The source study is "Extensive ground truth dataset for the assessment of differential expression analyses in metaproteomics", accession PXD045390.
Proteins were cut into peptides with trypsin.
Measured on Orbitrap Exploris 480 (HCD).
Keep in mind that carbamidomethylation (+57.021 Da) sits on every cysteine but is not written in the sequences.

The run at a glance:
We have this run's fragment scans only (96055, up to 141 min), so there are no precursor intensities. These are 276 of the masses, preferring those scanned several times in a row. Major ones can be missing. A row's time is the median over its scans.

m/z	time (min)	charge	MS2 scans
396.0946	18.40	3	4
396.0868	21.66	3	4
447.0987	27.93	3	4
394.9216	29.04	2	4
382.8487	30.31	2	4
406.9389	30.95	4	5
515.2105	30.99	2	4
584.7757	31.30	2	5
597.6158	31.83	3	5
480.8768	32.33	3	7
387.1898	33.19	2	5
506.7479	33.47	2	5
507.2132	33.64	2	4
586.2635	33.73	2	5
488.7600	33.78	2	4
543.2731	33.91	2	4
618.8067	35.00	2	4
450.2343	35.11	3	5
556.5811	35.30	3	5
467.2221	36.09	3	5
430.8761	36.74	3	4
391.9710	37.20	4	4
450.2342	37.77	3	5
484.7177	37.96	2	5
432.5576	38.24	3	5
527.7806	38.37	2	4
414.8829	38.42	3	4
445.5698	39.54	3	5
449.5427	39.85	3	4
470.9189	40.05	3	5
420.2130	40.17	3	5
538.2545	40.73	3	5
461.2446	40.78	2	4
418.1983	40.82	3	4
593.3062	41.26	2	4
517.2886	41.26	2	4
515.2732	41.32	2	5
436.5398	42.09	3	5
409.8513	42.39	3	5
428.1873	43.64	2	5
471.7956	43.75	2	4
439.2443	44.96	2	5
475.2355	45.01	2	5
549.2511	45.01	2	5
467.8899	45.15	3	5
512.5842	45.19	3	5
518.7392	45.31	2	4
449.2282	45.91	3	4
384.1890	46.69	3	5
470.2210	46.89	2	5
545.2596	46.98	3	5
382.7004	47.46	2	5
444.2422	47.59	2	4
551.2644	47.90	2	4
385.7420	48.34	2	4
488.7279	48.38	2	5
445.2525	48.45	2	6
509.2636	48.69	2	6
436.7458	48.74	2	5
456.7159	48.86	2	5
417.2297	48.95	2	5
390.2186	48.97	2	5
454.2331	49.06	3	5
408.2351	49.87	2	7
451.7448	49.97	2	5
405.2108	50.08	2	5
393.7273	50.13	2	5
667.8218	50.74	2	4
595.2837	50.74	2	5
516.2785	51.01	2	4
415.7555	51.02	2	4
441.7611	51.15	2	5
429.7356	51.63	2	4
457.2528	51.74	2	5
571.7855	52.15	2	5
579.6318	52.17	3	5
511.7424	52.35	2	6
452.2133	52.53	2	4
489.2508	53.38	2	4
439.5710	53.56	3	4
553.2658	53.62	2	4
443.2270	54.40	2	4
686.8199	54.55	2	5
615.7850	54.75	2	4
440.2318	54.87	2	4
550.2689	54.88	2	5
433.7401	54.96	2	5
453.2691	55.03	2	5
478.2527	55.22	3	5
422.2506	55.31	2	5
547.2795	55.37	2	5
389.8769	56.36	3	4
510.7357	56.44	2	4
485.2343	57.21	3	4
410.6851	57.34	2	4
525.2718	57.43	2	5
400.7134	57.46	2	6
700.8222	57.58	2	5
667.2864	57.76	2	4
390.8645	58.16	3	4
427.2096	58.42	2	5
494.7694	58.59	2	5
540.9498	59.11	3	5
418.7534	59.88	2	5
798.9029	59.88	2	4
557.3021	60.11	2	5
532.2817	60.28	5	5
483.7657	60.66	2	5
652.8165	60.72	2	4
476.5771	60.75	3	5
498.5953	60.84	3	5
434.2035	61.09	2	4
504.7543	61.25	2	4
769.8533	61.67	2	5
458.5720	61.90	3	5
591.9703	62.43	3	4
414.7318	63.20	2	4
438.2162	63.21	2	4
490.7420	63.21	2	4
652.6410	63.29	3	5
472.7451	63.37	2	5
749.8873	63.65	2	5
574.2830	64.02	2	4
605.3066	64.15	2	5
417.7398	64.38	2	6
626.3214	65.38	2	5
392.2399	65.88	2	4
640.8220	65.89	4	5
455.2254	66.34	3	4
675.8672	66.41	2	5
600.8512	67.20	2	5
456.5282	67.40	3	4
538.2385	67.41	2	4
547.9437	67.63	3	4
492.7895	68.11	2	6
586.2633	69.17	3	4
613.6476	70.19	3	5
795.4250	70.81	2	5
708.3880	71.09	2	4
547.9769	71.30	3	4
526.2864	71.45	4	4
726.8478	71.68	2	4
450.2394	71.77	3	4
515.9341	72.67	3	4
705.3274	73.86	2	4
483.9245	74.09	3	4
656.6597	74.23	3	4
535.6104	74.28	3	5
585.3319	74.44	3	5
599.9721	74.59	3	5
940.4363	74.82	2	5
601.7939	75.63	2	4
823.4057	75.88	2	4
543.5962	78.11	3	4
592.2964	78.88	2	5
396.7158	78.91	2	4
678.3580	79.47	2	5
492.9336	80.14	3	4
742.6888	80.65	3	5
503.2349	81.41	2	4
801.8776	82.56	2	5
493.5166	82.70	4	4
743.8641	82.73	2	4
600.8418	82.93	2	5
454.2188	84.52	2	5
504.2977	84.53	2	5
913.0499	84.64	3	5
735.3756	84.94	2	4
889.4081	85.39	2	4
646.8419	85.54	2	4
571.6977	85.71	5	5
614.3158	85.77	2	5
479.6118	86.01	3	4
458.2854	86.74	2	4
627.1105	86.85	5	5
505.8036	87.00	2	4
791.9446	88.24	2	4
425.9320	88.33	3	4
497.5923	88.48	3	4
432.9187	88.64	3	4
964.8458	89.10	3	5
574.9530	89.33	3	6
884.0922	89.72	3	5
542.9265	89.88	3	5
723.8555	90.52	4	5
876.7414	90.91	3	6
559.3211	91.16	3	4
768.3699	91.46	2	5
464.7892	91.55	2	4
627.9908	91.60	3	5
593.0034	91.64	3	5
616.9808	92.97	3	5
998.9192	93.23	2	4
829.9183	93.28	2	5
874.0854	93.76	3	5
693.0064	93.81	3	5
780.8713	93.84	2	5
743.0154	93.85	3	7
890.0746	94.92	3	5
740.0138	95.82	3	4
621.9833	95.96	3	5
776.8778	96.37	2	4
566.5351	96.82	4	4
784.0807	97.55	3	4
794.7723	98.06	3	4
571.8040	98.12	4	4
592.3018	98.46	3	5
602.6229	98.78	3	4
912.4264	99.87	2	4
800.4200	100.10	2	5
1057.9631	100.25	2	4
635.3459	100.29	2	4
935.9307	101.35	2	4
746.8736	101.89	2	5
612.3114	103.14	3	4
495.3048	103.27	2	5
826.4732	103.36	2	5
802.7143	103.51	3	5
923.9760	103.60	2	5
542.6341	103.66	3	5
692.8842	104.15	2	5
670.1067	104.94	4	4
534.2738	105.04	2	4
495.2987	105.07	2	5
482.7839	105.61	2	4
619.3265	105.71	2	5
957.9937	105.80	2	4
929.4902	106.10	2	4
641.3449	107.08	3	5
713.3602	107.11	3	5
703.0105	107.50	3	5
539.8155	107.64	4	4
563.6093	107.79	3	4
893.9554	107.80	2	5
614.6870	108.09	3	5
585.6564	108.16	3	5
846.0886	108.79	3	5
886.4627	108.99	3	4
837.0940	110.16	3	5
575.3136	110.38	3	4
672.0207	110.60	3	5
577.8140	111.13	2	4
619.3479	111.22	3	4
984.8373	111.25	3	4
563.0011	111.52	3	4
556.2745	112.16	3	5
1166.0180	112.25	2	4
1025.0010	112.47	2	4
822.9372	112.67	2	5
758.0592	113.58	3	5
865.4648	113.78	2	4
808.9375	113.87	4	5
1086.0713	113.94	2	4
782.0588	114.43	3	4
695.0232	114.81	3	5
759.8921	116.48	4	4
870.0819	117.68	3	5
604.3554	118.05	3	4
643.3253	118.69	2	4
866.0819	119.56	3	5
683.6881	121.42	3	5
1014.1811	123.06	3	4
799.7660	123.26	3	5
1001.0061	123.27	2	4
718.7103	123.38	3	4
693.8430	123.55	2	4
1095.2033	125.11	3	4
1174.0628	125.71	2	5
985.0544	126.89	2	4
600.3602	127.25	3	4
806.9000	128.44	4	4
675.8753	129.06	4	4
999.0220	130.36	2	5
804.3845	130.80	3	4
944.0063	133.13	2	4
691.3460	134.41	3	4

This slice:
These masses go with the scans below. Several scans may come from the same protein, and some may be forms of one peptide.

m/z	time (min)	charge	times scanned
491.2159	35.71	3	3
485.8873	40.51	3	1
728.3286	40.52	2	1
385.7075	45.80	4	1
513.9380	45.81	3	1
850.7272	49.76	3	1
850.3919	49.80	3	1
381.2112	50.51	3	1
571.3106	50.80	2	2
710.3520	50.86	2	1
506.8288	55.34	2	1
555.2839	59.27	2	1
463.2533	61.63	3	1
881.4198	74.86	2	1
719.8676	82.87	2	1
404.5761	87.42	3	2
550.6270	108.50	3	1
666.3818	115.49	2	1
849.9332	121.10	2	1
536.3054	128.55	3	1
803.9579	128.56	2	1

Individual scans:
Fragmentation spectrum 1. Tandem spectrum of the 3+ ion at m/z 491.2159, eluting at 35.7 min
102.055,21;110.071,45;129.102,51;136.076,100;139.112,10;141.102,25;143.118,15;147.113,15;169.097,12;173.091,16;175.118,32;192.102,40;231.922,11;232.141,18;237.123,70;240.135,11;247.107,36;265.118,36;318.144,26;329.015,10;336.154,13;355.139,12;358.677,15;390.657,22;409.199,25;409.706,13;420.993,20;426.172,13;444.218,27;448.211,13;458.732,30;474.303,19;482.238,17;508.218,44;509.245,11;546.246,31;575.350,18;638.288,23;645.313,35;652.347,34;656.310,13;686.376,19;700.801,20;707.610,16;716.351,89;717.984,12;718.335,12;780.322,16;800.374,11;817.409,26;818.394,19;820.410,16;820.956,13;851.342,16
Likeliest peptide: APGEHCQAIM(+15.99)EGR
Probability: 99%
Annotated peaks:
H immonium 110.07
y4 508.22
y1 175.12
y4-CH4SO 444.22
a2 141.10
b7^2 390.66
E immonium 102.06
y12^2 700.80
y2 232.14
y7 820.41
b7 780.32
b8 851.34
b8^2 426.17
b2 169.10

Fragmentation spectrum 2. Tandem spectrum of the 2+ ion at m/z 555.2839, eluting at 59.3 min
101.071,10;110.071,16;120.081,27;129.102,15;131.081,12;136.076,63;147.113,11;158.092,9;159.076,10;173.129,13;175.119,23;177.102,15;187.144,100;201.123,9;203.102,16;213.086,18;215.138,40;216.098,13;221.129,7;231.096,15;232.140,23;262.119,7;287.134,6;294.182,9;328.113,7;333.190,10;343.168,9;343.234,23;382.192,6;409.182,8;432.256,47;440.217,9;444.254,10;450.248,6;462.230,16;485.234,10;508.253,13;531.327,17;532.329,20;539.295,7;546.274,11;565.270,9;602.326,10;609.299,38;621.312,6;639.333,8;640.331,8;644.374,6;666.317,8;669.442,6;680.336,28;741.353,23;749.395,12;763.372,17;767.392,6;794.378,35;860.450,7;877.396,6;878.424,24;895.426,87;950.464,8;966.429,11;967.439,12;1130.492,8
Likeliest peptide: TLTNAFETGR
Probability: 99%
Annotated peaks:
a2 187.14
y8 895.43
b2 215.14
y5 609.30
y7 794.38
y6 680.34
F immonium 120.08
b8 878.42
y2 232.14
y1 175.12
internal ET-H2O 213.09
internal ET-CO 203.10
y4 462.23
internal ET 231.10
internal TN 216.10
internal TG-CO 131.08
precursor-H2O^2 546.27
y3 333.19
internal TG 159.08
y1-NH3 158.09
internal TNA 287.13

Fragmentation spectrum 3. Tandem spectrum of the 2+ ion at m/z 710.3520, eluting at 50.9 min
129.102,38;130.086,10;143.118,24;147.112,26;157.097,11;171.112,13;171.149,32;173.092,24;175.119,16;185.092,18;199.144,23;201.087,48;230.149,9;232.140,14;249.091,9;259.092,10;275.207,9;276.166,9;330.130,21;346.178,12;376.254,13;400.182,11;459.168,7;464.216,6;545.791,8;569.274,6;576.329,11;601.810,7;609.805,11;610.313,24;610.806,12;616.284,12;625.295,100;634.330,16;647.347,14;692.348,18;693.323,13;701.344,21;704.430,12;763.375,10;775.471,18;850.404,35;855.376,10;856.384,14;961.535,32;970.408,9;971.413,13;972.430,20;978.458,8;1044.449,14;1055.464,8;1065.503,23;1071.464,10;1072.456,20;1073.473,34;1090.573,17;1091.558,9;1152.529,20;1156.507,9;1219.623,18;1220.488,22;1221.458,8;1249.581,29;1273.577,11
Likeliest peptide: AVPSSQSETMAVGR
Probability: 99%
Annotated peaks:
y12^2 625.30
y8 850.40
y12 1249.58
a2 143.12
y10 1065.50
precursor-H2O^2 701.34
y11 1152.53
b11-NH3 1072.46
y1 175.12
y6 634.33
y2 232.14
b2 171.11
y12-H2O^2 616.28
internal PSSQ 400.18
y7 763.38
y9 978.46
Further peaks fit a co-eluting peptide: VVM(+15.99)TDGTEYETR, 2+, precursor 708.82. Ions: b2 199.14, y2 276.17, b3 346.18, y7 855.38, y8 970.41, y9 1071.46

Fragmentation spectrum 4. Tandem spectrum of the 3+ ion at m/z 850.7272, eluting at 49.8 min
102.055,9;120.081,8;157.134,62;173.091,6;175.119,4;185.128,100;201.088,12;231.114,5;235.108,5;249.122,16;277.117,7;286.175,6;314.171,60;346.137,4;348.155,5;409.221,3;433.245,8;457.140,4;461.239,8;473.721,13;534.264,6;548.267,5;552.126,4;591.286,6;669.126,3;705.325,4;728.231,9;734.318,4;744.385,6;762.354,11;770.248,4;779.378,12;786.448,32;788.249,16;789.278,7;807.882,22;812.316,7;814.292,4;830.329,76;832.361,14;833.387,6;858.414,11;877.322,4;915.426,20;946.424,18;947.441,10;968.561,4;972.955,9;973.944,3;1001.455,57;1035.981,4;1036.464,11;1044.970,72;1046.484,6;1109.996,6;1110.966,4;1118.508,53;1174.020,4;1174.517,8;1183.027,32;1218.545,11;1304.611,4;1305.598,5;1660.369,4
Likeliest peptide: LAEFSGDNTGPRPSSSPSGNGGGSGTR via the M+1 peak
Probability: 99%
Annotated peaks:
b2 185.13
y23^2 1044.97
a2 157.13
b3 314.17
y22^2 1001.46
y24^2 1118.51
y25^2 1183.03
y18^2 807.88
y20^2 915.43
y11 946.42
internal EF-CO 249.12
y10-NH3 832.36
y11^2 473.72
internal AE 201.09
y17^2 779.38
y9 762.35
y26^2 1218.55
y23-NH3^2 1036.46
y19^2 858.41
E immonium 102.06
y21^2 972.96
y25-NH3^2 1174.52
F immonium 120.08
a4 433.25
b4 461.24
internal EF 277.12
a3 286.18
y24-NH3^2 1110.00
internal AE-CO 173.09
y6 534.26
y7 591.29
internal AEF 348.16
b5 548.27
internal FS 235.11
y1 175.12
y23-H2O^2 1035.98
y8 705.33
y25-H2O^2 1174.02

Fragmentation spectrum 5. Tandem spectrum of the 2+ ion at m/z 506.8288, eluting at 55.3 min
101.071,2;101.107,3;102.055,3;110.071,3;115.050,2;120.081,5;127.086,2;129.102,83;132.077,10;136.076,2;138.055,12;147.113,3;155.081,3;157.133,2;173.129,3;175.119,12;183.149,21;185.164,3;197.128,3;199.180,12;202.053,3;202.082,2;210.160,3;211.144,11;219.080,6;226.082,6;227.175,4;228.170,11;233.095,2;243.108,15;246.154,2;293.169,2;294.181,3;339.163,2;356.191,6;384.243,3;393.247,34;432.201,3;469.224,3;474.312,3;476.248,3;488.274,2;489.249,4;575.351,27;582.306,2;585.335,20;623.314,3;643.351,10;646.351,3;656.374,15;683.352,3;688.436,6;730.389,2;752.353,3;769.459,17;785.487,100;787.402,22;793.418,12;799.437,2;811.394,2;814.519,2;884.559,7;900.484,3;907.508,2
Likeliest peptide: KVPITVLSR
Probability: 99%
Annotated peaks:
y7 785.49
y7^2 393.25
y5 575.35
y1 175.12
b2 228.17
b2-NH3 211.14
y8 884.56
y6 688.44
a1 101.11
y7-H2O^2 384.24
b2-H2O 210.16
Further peaks fit a co-eluting peptide: NQLAPLAER, 2+, precursor 506.28. Ions: b2 243.11, b3 356.19, y5 585.34, y6 656.37, y7 769.46

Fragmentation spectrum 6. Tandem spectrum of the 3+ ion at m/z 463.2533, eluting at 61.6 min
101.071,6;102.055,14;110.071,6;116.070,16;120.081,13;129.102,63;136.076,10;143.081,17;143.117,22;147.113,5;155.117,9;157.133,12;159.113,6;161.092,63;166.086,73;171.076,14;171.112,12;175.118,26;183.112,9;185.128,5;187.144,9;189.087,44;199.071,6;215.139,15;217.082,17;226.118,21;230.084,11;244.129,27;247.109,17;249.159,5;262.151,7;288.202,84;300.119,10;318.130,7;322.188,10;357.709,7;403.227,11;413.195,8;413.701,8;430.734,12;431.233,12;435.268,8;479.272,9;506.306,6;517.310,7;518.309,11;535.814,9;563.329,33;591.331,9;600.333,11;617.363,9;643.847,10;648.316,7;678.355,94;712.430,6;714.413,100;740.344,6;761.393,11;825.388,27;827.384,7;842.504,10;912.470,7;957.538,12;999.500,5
Likeliest peptide: TSEIDKPTIDLR
Probability: 99%
Annotated peaks:
y6 714.41
y2 288.20
a2 161.09
b2 189.09
y1 175.12
b2-H2O 171.08
E immonium 102.06
y8 957.54
y3 403.23
y10^2 600.33
b3-H2O 300.12
y11^2 643.85
y7 842.50
y5 617.36
y10-H2O^2 591.33
y9^2 535.81
y8^2 479.27
b4-H2O 413.20
b3 318.13
y6^2 357.71
Further peaks fit a co-eluting peptide: VM(+15.99)DGALFR, 2+, precursor 462.73. Ions: b2 247.11, y2 322.19, y3 435.27, y4 506.31, y5 563.33, y6 678.36, y7 825.39

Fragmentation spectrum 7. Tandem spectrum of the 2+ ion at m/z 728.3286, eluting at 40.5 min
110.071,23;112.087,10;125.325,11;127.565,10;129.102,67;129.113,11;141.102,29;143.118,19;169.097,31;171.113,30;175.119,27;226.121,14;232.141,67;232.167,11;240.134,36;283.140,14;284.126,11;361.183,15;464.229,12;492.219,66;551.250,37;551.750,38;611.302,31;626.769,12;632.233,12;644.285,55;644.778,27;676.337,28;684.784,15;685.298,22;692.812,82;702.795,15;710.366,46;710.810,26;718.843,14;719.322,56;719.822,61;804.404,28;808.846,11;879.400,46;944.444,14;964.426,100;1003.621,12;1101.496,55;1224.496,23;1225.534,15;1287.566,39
Against scan 1, the neutral mass is about 15.98 Da lighter. Shared peaks include scan 1's b2, y1 and y2. Shifted by that mass, divided by the ion's charge: scan 1's y12^2 to 692.81.
Likeliest peptide: APGEHCQAIMEGR
Probability: 99%
Annotated peaks:
b9 964.43
y12^2 692.81
y2 232.14
b5 492.22
precursor-NH3^2 719.82
precursor-H2O^2 719.32
y11^2 644.29
y9 1101.50
y11 1287.57
y9^2 13C 551.75
y9^2 551.25
b2 169.10
a2 141.10
y7 804.40
y6 676.34
y1 175.12
H immonium 110.07
b11 1224.50
y3 361.18
b3 226.12
a5 464.23
internal PGE 284.13
R immonium 129.11
R-NH3 immonium 112.09

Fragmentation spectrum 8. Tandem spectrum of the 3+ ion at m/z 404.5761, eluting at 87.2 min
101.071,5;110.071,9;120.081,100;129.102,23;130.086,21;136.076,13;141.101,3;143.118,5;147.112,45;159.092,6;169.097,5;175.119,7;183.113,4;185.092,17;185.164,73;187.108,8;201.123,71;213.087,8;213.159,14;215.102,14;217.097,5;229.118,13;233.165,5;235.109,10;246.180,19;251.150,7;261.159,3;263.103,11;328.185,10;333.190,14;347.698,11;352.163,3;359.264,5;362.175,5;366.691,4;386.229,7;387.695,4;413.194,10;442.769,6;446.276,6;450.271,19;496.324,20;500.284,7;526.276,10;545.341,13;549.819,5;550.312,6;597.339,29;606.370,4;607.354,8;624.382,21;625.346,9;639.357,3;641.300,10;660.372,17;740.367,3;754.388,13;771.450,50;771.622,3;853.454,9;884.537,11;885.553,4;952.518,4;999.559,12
Likeliest peptide: IVDLFQHIVK
Probability: 99%
Annotated peaks:
F immonium 120.08
a2 185.16
internal DL-CO 201.12
y6 771.45
y1 147.11
y1-H2O 129.10
y5 624.38
y1-NH3 130.09
y4 496.32
y2 246.18
b2 213.16
internal VD 215.10
internal DL 229.12
y8 999.56
y7 884.54
internal LFQH 526.28
internal FQH 413.19
b3 328.19
b7 853.45
H immonium 110.07
y5-NH3 607.35
internal VD-CO 187.11
internal HI 251.15
y6^2 386.23
y8^2 500.28
y7^2 442.77
y3 359.26
internal LF-CO 233.17
Q immonium 101.07
y9^2 549.82
internal LF 261.16

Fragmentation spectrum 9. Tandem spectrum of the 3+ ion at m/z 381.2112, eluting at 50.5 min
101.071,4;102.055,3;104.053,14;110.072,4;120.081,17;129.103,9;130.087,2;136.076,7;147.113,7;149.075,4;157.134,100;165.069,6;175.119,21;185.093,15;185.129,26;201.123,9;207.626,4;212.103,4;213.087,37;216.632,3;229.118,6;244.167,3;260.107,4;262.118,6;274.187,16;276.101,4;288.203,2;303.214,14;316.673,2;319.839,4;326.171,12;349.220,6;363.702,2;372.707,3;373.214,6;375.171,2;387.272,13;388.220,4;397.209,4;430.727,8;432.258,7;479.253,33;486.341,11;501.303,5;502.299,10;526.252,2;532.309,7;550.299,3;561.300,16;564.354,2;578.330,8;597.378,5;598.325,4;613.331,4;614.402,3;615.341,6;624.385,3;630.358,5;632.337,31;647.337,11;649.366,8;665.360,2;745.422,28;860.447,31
Likeliest peptide: ALPDLAEEKR
Probability: 99%
Annotated peaks:
a2 157.13
internal PD 213.09
y8^2 479.25
y5 632.34
y7 860.45
y6 745.42
b2 185.13
y1 175.12
y4 561.30
internal PD-CO 185.09
y2 303.21
internal LPD 326.17
internal DL-CO 201.12
y7^2 430.73
y3 432.26
internal DL 229.12
y6^2 373.21
y3-H2O^2 207.63
b4 397.21
y8^3 319.84
y3^2 216.63
E immonium 102.06
y5^2 316.67
internal PDLAE 526.25

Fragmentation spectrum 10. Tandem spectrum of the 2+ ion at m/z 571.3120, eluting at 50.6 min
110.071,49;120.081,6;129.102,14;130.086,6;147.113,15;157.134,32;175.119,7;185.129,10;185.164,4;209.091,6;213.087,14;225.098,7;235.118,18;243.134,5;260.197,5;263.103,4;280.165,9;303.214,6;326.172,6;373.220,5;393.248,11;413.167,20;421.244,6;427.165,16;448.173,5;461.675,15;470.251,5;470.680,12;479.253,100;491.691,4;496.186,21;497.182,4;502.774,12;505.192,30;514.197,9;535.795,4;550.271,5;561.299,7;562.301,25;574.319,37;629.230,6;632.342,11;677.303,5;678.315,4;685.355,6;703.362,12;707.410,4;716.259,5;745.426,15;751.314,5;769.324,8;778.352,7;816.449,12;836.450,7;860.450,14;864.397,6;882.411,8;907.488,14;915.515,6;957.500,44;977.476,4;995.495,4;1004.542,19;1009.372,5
The same neutral mass as scan 9, in a different charge state and at about the same time. Recurring here: scan 9's b2, y1, y2, y4, y5, y6, y7 and y8^2.
Likeliest peptide: ALPDLAEEKR
Probability: 99%
Annotated peaks:
y8^2 479.25
y8 957.50
a2 157.13
y6 745.43
y7 860.45
y5 632.34
b2 185.13
y1 175.12
y4 561.30
y2 303.21
internal LPD 326.17
y8-H2O^2 470.25
y9^2 535.80
Further peaks fit a co-eluting peptide: HPAEYGNLLK, 2+, precursor 571.30. Ions: y1 147.11, b2 235.12, y2 260.20, y6 707.41, b7 769.32, y7 836.45, b8 882.41, y8 907.49, b9 995.50, y9 1004.54

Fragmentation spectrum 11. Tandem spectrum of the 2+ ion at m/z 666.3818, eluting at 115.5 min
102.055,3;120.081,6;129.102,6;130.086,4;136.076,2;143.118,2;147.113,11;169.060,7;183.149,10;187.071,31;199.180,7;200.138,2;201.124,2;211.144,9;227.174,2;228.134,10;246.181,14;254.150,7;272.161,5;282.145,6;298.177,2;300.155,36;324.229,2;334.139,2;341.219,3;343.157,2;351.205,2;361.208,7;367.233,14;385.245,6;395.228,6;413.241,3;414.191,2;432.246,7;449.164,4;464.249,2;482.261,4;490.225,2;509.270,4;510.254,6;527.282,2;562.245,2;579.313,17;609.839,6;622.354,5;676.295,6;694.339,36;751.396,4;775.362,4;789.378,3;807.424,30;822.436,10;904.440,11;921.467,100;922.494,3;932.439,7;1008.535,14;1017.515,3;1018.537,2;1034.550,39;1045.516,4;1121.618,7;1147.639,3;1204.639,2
Likeliest peptide: LPLSVASVVDGFK
Probability: 90%
Annotated peaks:
y10 1008.54
y1 147.11
y8 822.44
a2 183.15
b2 211.14
y11 1121.62
y1-H2O 129.10
y12^2 609.84
F immonium 120.08
y7 751.40
y1-NH3 130.09
y3 351.21
b3 324.23
Further peaks fit a co-eluting peptide: EGLINLDFADVK, 2+, precursor 667.35. Ions: b2 187.07, y2 246.18, b3 300.16, y3 361.21, b4 413.24, y4 432.25, b5 527.28, y5 579.31, y6 694.34, y7 807.42, y8 921.47, y9 1034.55, y10 1147.64

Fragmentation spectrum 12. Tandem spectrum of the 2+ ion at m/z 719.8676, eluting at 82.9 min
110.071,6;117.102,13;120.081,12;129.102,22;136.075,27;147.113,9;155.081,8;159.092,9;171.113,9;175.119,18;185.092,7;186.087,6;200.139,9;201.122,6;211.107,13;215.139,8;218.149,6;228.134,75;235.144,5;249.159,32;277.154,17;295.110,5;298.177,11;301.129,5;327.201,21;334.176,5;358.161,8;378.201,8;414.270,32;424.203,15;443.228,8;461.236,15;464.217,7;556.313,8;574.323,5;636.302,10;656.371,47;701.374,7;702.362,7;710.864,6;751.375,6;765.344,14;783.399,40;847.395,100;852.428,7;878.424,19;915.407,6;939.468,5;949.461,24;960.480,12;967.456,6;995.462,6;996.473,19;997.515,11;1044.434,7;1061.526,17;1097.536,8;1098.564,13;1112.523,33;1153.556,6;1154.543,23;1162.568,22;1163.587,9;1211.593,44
Likeliest peptide: VQVYALEATDMAK
Probability: 99%
Annotated peaks:
b2 228.13
b6-H2O 656.37
y11 1211.59
y10 1112.52
Y immonium 136.08
y9 949.46
y1-H2O 129.10
b3 327.20
y8 878.42
y7 765.34
b2-NH3 211.11
y6 636.30
a2 200.14
y1 147.11
y4 464.22
precursor-H2O^2 710.86
y2 218.15
y2-NH3 201.12
internal VYA 334.18

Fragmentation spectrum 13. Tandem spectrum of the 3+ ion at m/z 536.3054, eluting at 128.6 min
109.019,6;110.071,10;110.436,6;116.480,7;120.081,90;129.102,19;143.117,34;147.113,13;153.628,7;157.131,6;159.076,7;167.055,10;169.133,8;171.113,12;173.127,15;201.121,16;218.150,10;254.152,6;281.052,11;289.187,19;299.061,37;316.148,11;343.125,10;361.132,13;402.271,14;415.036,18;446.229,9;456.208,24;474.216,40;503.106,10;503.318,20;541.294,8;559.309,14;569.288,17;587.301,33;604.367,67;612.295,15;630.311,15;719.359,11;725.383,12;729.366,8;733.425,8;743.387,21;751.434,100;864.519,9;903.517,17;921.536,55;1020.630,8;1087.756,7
Likeliest peptide: ISASDLVGLFTTIAAK
Probability: 99%
Annotated peaks:
y7 751.43
F immonium 120.08
y6 604.37
y9 921.54
b5 474.22
internal GL-CO 143.12
b6 587.30
b5-H2O 456.21
b8 743.39
y5 503.32
y3 289.19
y1-H2O 129.10
y9-H2O 903.52
b6-H2O 569.29
b2 201.12
a2 173.13
y4 402.27
a6 559.31
internal SASD 361.13
y1 147.11
internal GL 171.11
b8-H2O 725.38
internal SDL 316.15
y2 218.15
y8 864.52
y7-H2O 733.43
internal SA 159.08
b3-H2O 254.15

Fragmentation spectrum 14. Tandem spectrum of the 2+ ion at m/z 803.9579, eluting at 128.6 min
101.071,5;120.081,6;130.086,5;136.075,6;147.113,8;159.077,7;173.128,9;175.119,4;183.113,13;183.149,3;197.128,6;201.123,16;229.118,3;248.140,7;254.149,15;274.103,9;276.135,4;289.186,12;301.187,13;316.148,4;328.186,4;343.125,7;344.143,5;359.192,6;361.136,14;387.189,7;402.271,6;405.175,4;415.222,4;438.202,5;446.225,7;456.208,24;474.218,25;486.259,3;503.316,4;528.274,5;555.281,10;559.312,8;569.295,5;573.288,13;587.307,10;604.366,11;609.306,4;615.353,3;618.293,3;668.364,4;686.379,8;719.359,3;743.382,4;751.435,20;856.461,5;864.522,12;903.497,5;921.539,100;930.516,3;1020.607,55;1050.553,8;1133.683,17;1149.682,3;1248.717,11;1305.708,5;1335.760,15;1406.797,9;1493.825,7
Same neutral mass as scan 13, in a different charge state and at about the same time. Recurring here: scan 13's y1, y3, y4, y5, y6, y7, y8 and y9.
Likeliest peptide: ISASDLVGLFTTIAAK
Probability: 99%
Annotated peaks:
y9 921.54
y10 1020.61
b5 474.22
b5-H2O 456.21
y7 751.44
y11 1133.68
b2 201.12
b3-H2O 254.15
y13 1335.76
internal SASD 361.14
b2-H2O 183.11
y8 864.52
y3 289.19
y12 1248.72
y6 604.37
b6 587.31
y14 1406.80
a2 173.13
internal ASD 274.10
y1 147.11
b7 686.38
internal ASDL 387.19
y15 1493.83
a5 446.23
internal SA 159.08
b4 359.19
y4 402.27
F immonium 120.08
y1-NH3 130.09
b6-H2O 569.30
y5 503.32
internal DLV 328.19
internal SDL 316.15
b7-H2O 668.36
b8 743.38
internal DL 229.12

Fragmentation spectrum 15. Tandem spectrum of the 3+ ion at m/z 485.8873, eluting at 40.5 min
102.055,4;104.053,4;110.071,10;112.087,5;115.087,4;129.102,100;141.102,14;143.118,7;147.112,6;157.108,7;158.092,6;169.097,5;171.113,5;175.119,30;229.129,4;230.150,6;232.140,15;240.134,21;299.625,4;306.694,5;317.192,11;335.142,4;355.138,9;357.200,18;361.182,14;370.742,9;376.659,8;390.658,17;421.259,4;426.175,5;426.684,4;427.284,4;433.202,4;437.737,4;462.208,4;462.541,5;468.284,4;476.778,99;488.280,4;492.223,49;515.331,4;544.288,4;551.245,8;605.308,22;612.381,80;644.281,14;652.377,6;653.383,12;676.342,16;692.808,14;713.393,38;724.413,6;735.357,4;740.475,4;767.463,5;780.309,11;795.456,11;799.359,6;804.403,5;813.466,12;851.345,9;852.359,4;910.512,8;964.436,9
Same neutral mass as scan 7, in a different charge state and at about the same time. Recurring here: that scan's y1, y2, y3, y6, y7, y9^2, y11^2 and y12^2.
Likeliest peptide: APGEHCQAIMEGR
Probability: 99%
Annotated peaks:
b5 492.22
y1 175.12
y5 605.31
b7^2 390.66
y6 676.34
y2 232.14
y3 361.18
y12^2 692.81
a2 141.10
y11^2 644.28
b7 780.31
H immonium 110.07
b9 964.44
b8 851.35
y9^2 551.25
y1-H2O 157.11
y1-NH3 158.09
b8^2 426.18
y7 804.40
R-NH3 immonium 112.09
y12^3 13C 462.54
b2 169.10
y12^3 462.21
M immonium 104.05
E immonium 102.06

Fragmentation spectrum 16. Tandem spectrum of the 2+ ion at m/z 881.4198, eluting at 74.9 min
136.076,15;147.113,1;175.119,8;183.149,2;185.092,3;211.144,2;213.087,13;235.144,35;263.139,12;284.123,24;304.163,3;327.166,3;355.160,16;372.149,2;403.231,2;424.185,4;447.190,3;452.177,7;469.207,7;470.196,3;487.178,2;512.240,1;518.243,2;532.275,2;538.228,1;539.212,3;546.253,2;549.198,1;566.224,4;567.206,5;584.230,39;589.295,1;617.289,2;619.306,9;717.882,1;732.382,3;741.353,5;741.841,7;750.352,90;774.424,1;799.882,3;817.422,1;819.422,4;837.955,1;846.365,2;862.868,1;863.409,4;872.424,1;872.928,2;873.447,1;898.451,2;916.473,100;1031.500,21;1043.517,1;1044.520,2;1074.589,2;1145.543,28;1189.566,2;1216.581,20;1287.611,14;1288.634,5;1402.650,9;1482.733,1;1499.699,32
Likeliest peptide: YVPDAANDPSLSEVER
Probability: 99%
Annotated peaks:
y8 916.47
y14^2 750.35
internal PDAAND 584.23
a2 235.14
y14 1499.70
y10 1145.54
internal PDA 284.12
y9 1031.50
y11 1216.58
internal PDAA 355.16
Y immonium 136.08
y12 1287.61
internal PD 213.09
b2 263.14
y5 619.31
y13 1402.65
y1 175.12
internal PDAAN 469.21
y14-NH3^2 741.84
y14-H2O^2 741.35
y7 819.42
y6 732.38
internal PS 185.09
y2 304.16
y15^2 799.88
y3 403.23
y4 532.28
internal DAAN 372.15
b6 617.29
b5 546.25
y8-H2O 898.45
precursor-H2O^2 13C 872.93
b8 846.37
precursor-H2O^2 872.42
a6 589.30

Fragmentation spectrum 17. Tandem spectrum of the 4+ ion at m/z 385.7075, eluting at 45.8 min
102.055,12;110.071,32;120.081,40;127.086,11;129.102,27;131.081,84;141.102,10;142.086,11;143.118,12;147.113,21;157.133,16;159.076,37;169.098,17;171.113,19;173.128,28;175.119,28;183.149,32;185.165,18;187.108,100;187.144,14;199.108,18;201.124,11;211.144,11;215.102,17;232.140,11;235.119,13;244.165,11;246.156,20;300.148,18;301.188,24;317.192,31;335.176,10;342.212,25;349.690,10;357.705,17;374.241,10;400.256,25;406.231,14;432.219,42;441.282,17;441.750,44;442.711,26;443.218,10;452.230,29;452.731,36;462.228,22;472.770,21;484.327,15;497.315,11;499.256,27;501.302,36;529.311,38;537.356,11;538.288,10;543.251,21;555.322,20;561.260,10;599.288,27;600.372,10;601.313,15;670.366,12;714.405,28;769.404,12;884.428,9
Likeliest peptide: LAHAAHLPAPEDAAR
Probability: 99%
Annotated peaks:
b9^2 441.75
y4 432.22
H immonium 110.07
y3 317.19
y1 175.12
b7 714.41
y5-H2O 543.25
y2 246.16
b7^2 357.71
a2 157.13
b6 601.31
b8^2 406.23
E immonium 102.06
y5 561.26
Further peaks fit a co-eluting peptide: KGGVVNVTVGPK, 3+, precursor 385.57. Ions: y1 147.11, y2 244.17, y3 301.19, b4 342.21, y4 400.26, b5 441.28, y5 501.30, b6 555.32, y6 600.37

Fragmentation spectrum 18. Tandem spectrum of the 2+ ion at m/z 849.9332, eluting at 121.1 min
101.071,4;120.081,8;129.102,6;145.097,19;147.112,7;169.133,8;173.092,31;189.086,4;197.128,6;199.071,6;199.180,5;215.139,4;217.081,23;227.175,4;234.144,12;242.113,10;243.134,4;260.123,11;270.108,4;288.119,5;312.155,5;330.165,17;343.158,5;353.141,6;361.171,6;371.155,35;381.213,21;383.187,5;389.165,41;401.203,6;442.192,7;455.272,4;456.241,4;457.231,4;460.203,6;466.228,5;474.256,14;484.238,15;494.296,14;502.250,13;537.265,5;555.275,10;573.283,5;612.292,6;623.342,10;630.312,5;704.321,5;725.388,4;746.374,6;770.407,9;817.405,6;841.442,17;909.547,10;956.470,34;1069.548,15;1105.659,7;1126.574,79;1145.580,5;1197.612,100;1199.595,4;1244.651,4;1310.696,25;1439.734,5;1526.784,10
Likeliest peptide: TASEIAGLDAFEIFSK
Probability: 99%
Annotated peaks:
y11 1197.61
y10 1126.57
b4 389.17
b4-H2O 371.16
y8 956.47
b2 173.09
y12 1310.70
internal SE 217.08
y3 381.21
a2 145.10
y7 841.44
internal SEI 330.17
b5-H2O 484.24
y9 1069.55
y4 494.30
a5 474.26
b5 502.25
y2 234.14
b3 260.12
y5 623.34
b6-H2O 555.28
b3-H2O 242.11
y6 770.41
F immonium 120.08
y1 147.11
y1-H2O 129.10
internal ASEI 401.20
b7-H2O 612.29
a4 361.17
internal SE-H2O 199.07
b6 573.28
internal FEIF 537.27
b7 630.31
y13 1439.73
internal SEI-H2O 312.16
internal ASE 288.12
internal EI-CO 215.14
internal EI 243.13
internal ASE-H2O 270.11
internal SE-CO 189.09

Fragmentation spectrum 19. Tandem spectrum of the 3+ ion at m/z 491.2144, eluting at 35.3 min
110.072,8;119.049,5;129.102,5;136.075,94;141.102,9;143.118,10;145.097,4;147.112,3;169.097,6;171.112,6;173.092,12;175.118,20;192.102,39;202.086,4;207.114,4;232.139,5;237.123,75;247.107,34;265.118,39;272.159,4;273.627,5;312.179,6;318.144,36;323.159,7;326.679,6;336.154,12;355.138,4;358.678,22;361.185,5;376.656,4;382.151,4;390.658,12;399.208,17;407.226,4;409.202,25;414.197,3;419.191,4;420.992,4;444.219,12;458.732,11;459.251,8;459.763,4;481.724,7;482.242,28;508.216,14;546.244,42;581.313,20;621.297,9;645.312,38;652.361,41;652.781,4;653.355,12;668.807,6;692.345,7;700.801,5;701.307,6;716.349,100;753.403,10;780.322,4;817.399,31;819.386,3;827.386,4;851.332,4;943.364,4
Same precursor as scan 1 and at about the same time. The peaks in common include that scan's b2, b7, b7^2, b8, y1, y2, y4 and y12^2.
Likeliest peptide: APGEHCQAIM(+15.99)EGR
Probability: 90%
Annotated peaks:
y1 175.12
y4 508.22
y4-CH4SO 444.22
b7^2 390.66
a2 141.10
y5 621.30
H immonium 110.07
y6 692.35
y12^2 13C 701.31
y12-CH4SO^2 668.81
b2 169.10
y2 232.14
y3 361.19
y12^2 700.80
b7 780.32
b8 851.33
b7-NH3^2 382.15

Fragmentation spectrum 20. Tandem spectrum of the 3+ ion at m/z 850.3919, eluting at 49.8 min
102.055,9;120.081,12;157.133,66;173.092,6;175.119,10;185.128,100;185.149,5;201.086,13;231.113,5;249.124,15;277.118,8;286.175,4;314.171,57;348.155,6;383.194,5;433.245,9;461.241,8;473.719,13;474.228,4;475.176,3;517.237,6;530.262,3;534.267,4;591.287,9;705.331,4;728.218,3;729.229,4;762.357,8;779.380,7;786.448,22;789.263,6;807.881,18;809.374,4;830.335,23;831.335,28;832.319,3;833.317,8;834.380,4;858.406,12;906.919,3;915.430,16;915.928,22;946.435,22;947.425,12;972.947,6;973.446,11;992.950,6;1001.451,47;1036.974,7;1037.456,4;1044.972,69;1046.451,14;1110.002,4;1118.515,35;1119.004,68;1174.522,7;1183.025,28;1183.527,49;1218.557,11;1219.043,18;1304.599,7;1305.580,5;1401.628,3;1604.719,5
Likeliest peptide: LAEFSGDNTGPRPSSSPSGNGGGSGTR
Probability: 99%
Annotated peaks:
b2 185.13
y23^2 1044.97
a2 157.13
b3 314.17
y25^2 13C 1183.53
y22^2 1001.45
y24^2 1118.52
y25^2 1183.03
y20^2 13C 915.93
y11 946.44
y18^2 807.88
y20^2 915.43
internal EF-CO 249.12
y11^2 473.72
internal AE 201.09
y19^2 858.41
F immonium 120.08
y21^2 13C 973.45
y26^2 1218.56
y1 175.12
a4 433.25
y7 591.29
E immonium 102.06
y9 762.36
b4 461.24
internal EF 277.12
y17^2 779.38
y25-NH3^2 1174.52
y15 1304.60
b22^2 1036.97
internal AEF 348.16
y22-NH3^2 992.95
y21^2 972.95
y12^2 517.24
internal AE-CO 173.09
a3 286.18
y6 534.27
y8 705.33
y24-NH3^2 1110.00
y20-NH3^2 906.92
b5-H2O 530.26

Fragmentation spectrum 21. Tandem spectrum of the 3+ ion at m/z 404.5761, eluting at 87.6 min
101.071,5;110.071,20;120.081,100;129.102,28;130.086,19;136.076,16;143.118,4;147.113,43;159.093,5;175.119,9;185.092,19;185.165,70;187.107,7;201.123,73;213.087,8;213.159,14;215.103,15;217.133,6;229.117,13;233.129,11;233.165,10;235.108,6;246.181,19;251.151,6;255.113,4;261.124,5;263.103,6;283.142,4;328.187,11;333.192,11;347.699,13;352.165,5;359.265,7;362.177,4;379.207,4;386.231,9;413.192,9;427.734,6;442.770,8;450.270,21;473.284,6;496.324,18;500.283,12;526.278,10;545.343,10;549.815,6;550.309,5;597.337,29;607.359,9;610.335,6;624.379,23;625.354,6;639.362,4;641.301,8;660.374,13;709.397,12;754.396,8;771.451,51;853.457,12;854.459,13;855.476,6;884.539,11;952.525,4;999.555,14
The same precursor as scan 8 and at about the same time. The peaks in common include scan 8's y5, y6, y6^2, y7, y7^2, y8, y8^2 and y9^2.
Likeliest peptide: IVDLFQHIVK
Probability: 99%
Annotated peaks:
F immonium 120.08
internal DL-CO 201.12
a2 185.17
y6 771.45
y1 147.11
y1-H2O 129.10
y5 624.38
H immonium 110.07
y1-NH3 130.09
y2 246.18
y4 496.32
internal VD 215.10
b2 213.16
y8 999.56
internal DL 229.12
y8^2 500.28
b7 853.46
y7 884.54
b3 328.19
internal LFQH 526.28
y6^2 386.23
internal FQH 413.19
y5-NH3 607.36
y7^2 442.77
y3 359.27
internal VD-CO 187.11
internal HI 251.15
y9^2 549.82
Q immonium 101.07
internal QHI 379.21

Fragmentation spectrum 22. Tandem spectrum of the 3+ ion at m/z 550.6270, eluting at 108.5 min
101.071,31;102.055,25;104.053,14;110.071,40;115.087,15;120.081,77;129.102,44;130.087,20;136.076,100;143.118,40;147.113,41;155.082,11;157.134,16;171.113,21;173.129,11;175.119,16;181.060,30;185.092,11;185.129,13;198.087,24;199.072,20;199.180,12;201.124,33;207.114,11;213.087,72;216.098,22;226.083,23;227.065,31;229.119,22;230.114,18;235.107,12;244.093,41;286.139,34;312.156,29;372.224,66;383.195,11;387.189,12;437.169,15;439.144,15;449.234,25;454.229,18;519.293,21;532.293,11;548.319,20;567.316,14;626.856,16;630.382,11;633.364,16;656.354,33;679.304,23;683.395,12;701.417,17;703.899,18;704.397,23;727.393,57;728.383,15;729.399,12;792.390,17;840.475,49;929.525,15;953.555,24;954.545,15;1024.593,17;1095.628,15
Likeliest peptide: QDPDVAAILAHFPGAK
Probability: 99%
Annotated peaks:
F immonium 120.08
internal DP 213.09
y4 372.22
y7 727.39
y8 840.48
y1-H2O 129.10
y1 147.11
b2 244.09
H immonium 110.07
internal VA-CO 143.12
internal DVA 286.14
y6 656.35
y2-NH3 201.12
b2-NH3 227.07
a1 101.07
internal PDV 312.16
y9 953.56
b7-H2O 679.30
y14^2 13C 704.40
b2-H2O 226.08
a2 216.10
internal VA 171.11
y5 519.29
y1-NH3 130.09
y11^2 548.32
internal PDVAA 454.23
y14^2 703.90
b8-H2O 792.39
y10 1024.59
internal AI-CO 157.13
b4-NH3 439.14
y11 1095.63
internal PDVAAI 567.32
internal AI 185.13
internal DP-CO 185.09
internal PG 155.08
internal PDVA 383.20

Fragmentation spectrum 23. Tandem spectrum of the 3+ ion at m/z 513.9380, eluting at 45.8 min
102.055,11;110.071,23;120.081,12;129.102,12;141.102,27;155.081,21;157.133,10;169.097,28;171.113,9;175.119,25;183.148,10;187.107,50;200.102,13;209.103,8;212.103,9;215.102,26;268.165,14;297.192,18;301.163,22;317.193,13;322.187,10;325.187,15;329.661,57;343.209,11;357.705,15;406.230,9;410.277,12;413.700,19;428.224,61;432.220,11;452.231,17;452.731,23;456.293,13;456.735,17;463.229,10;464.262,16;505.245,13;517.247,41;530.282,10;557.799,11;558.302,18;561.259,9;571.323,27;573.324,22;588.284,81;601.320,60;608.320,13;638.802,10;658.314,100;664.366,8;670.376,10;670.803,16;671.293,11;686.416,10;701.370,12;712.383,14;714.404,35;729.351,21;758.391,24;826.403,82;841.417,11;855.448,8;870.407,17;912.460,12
Same neutral mass as scan 17, at another charge and at about the same time. Recurring here: scan 17's b6, b7, b7^2, b8^2, y1, y3, y4 and y5.
Likeliest peptide: LAHAAHLPAPEDAAR
Probability: 99%
Annotated peaks:
y6 658.31
y8 826.40
b6 601.32
y6^2 329.66
b7 714.40
y1 175.12
H immonium 110.07
b6^2 301.16
a6 573.32
y7 729.35
b5 464.26
b7^2 357.71
y3 317.19
y4 432.22
E immonium 102.06
a2 157.13
b3 322.19
y5 561.26
b8^2 406.23
Further peaks fit a co-eluting peptide: IGPGIAGGNNR, 2+, precursor 513.28. Ions: b2 171.11, b3 268.17, b4 325.19, y5 517.25, y6 588.28, y7 701.37, y8 758.39, y9 855.45, y10 912.46

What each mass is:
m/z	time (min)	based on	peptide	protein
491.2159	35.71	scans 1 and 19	APGEHCQAIM(+15.99)EGR	dnaX
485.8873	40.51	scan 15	APGEHCQAIMEGR	dnaX
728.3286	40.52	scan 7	APGEHCQAIMEGR	dnaX
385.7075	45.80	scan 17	LAHAAHLPAPEDAAR	dnaX
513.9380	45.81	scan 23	LAHAAHLPAPEDAAR	dnaX
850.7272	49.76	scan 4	LAEFSGDNTGPRPSSSPSGNGGGSGTR via the M+1 peak	dnaX
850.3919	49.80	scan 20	LAEFSGDNTGPRPSSSPSGNGGGSGTR	dnaX
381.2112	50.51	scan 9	ALPDLAEEKR	Fe-S metabolism associated domain-containing protein (Q1MJI3)
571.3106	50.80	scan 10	ALPDLAEEKR	Fe-S metabolism associated domain-containing protein (Q1MJI3)
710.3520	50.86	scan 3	AVPSSQSETMAVGR	dnaX
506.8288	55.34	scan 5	KVPITVLSR	dnaX
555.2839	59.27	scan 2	TLTNAFETGR	dnaX
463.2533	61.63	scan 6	TSEIDKPTIDLR	dnaX
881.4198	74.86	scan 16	YVPDAANDPSLSEVER	dnaX
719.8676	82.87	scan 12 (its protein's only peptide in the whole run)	VQVYALEATDMAK	NUDIX family protein (Q1ML00) (rests on one peptide)
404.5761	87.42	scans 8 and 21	IVDLFQHIVK	dnaX
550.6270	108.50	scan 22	QDPDVAAILAHFPGAK	dnaX
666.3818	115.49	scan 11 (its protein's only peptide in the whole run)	LPLSVASVVDGFK	Transmembrane efflux protein (Q1MG18) (rests on one peptide)
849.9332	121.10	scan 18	TASEIAGLDAFEIFSK	Fe-S metabolism associated domain-containing protein (Q1MJI3)
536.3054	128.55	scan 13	ISASDLVGLFTTIAAK	dnaX
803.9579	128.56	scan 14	ISASDLVGLFTTIAAK	dnaX

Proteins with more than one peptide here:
- Scans 1, 2, 3, 4, 5, 6, 7, 8, 13, 14, 15, 16, 17, 19, 20, 21, 22 and 23: 11 peptides of DNA polymerase III subunit gamma/tau (dnaX, Q1MN29, Rhizobium johnstonii). These scans cover residues 43-52, 82-106, 181-189, 198-213, 269-278, 317-332, 378-392, 394-420, 450-463 and 572-587 of its 625 residues.
- Scans 9, 10 and 18: 2 peptides of Fe-S metabolism associated domain-containing protein (RL1380, Q1MJI3, Rhizobium johnstonii). These scans cover residues 35-44 and 98-113 of its 145 residues.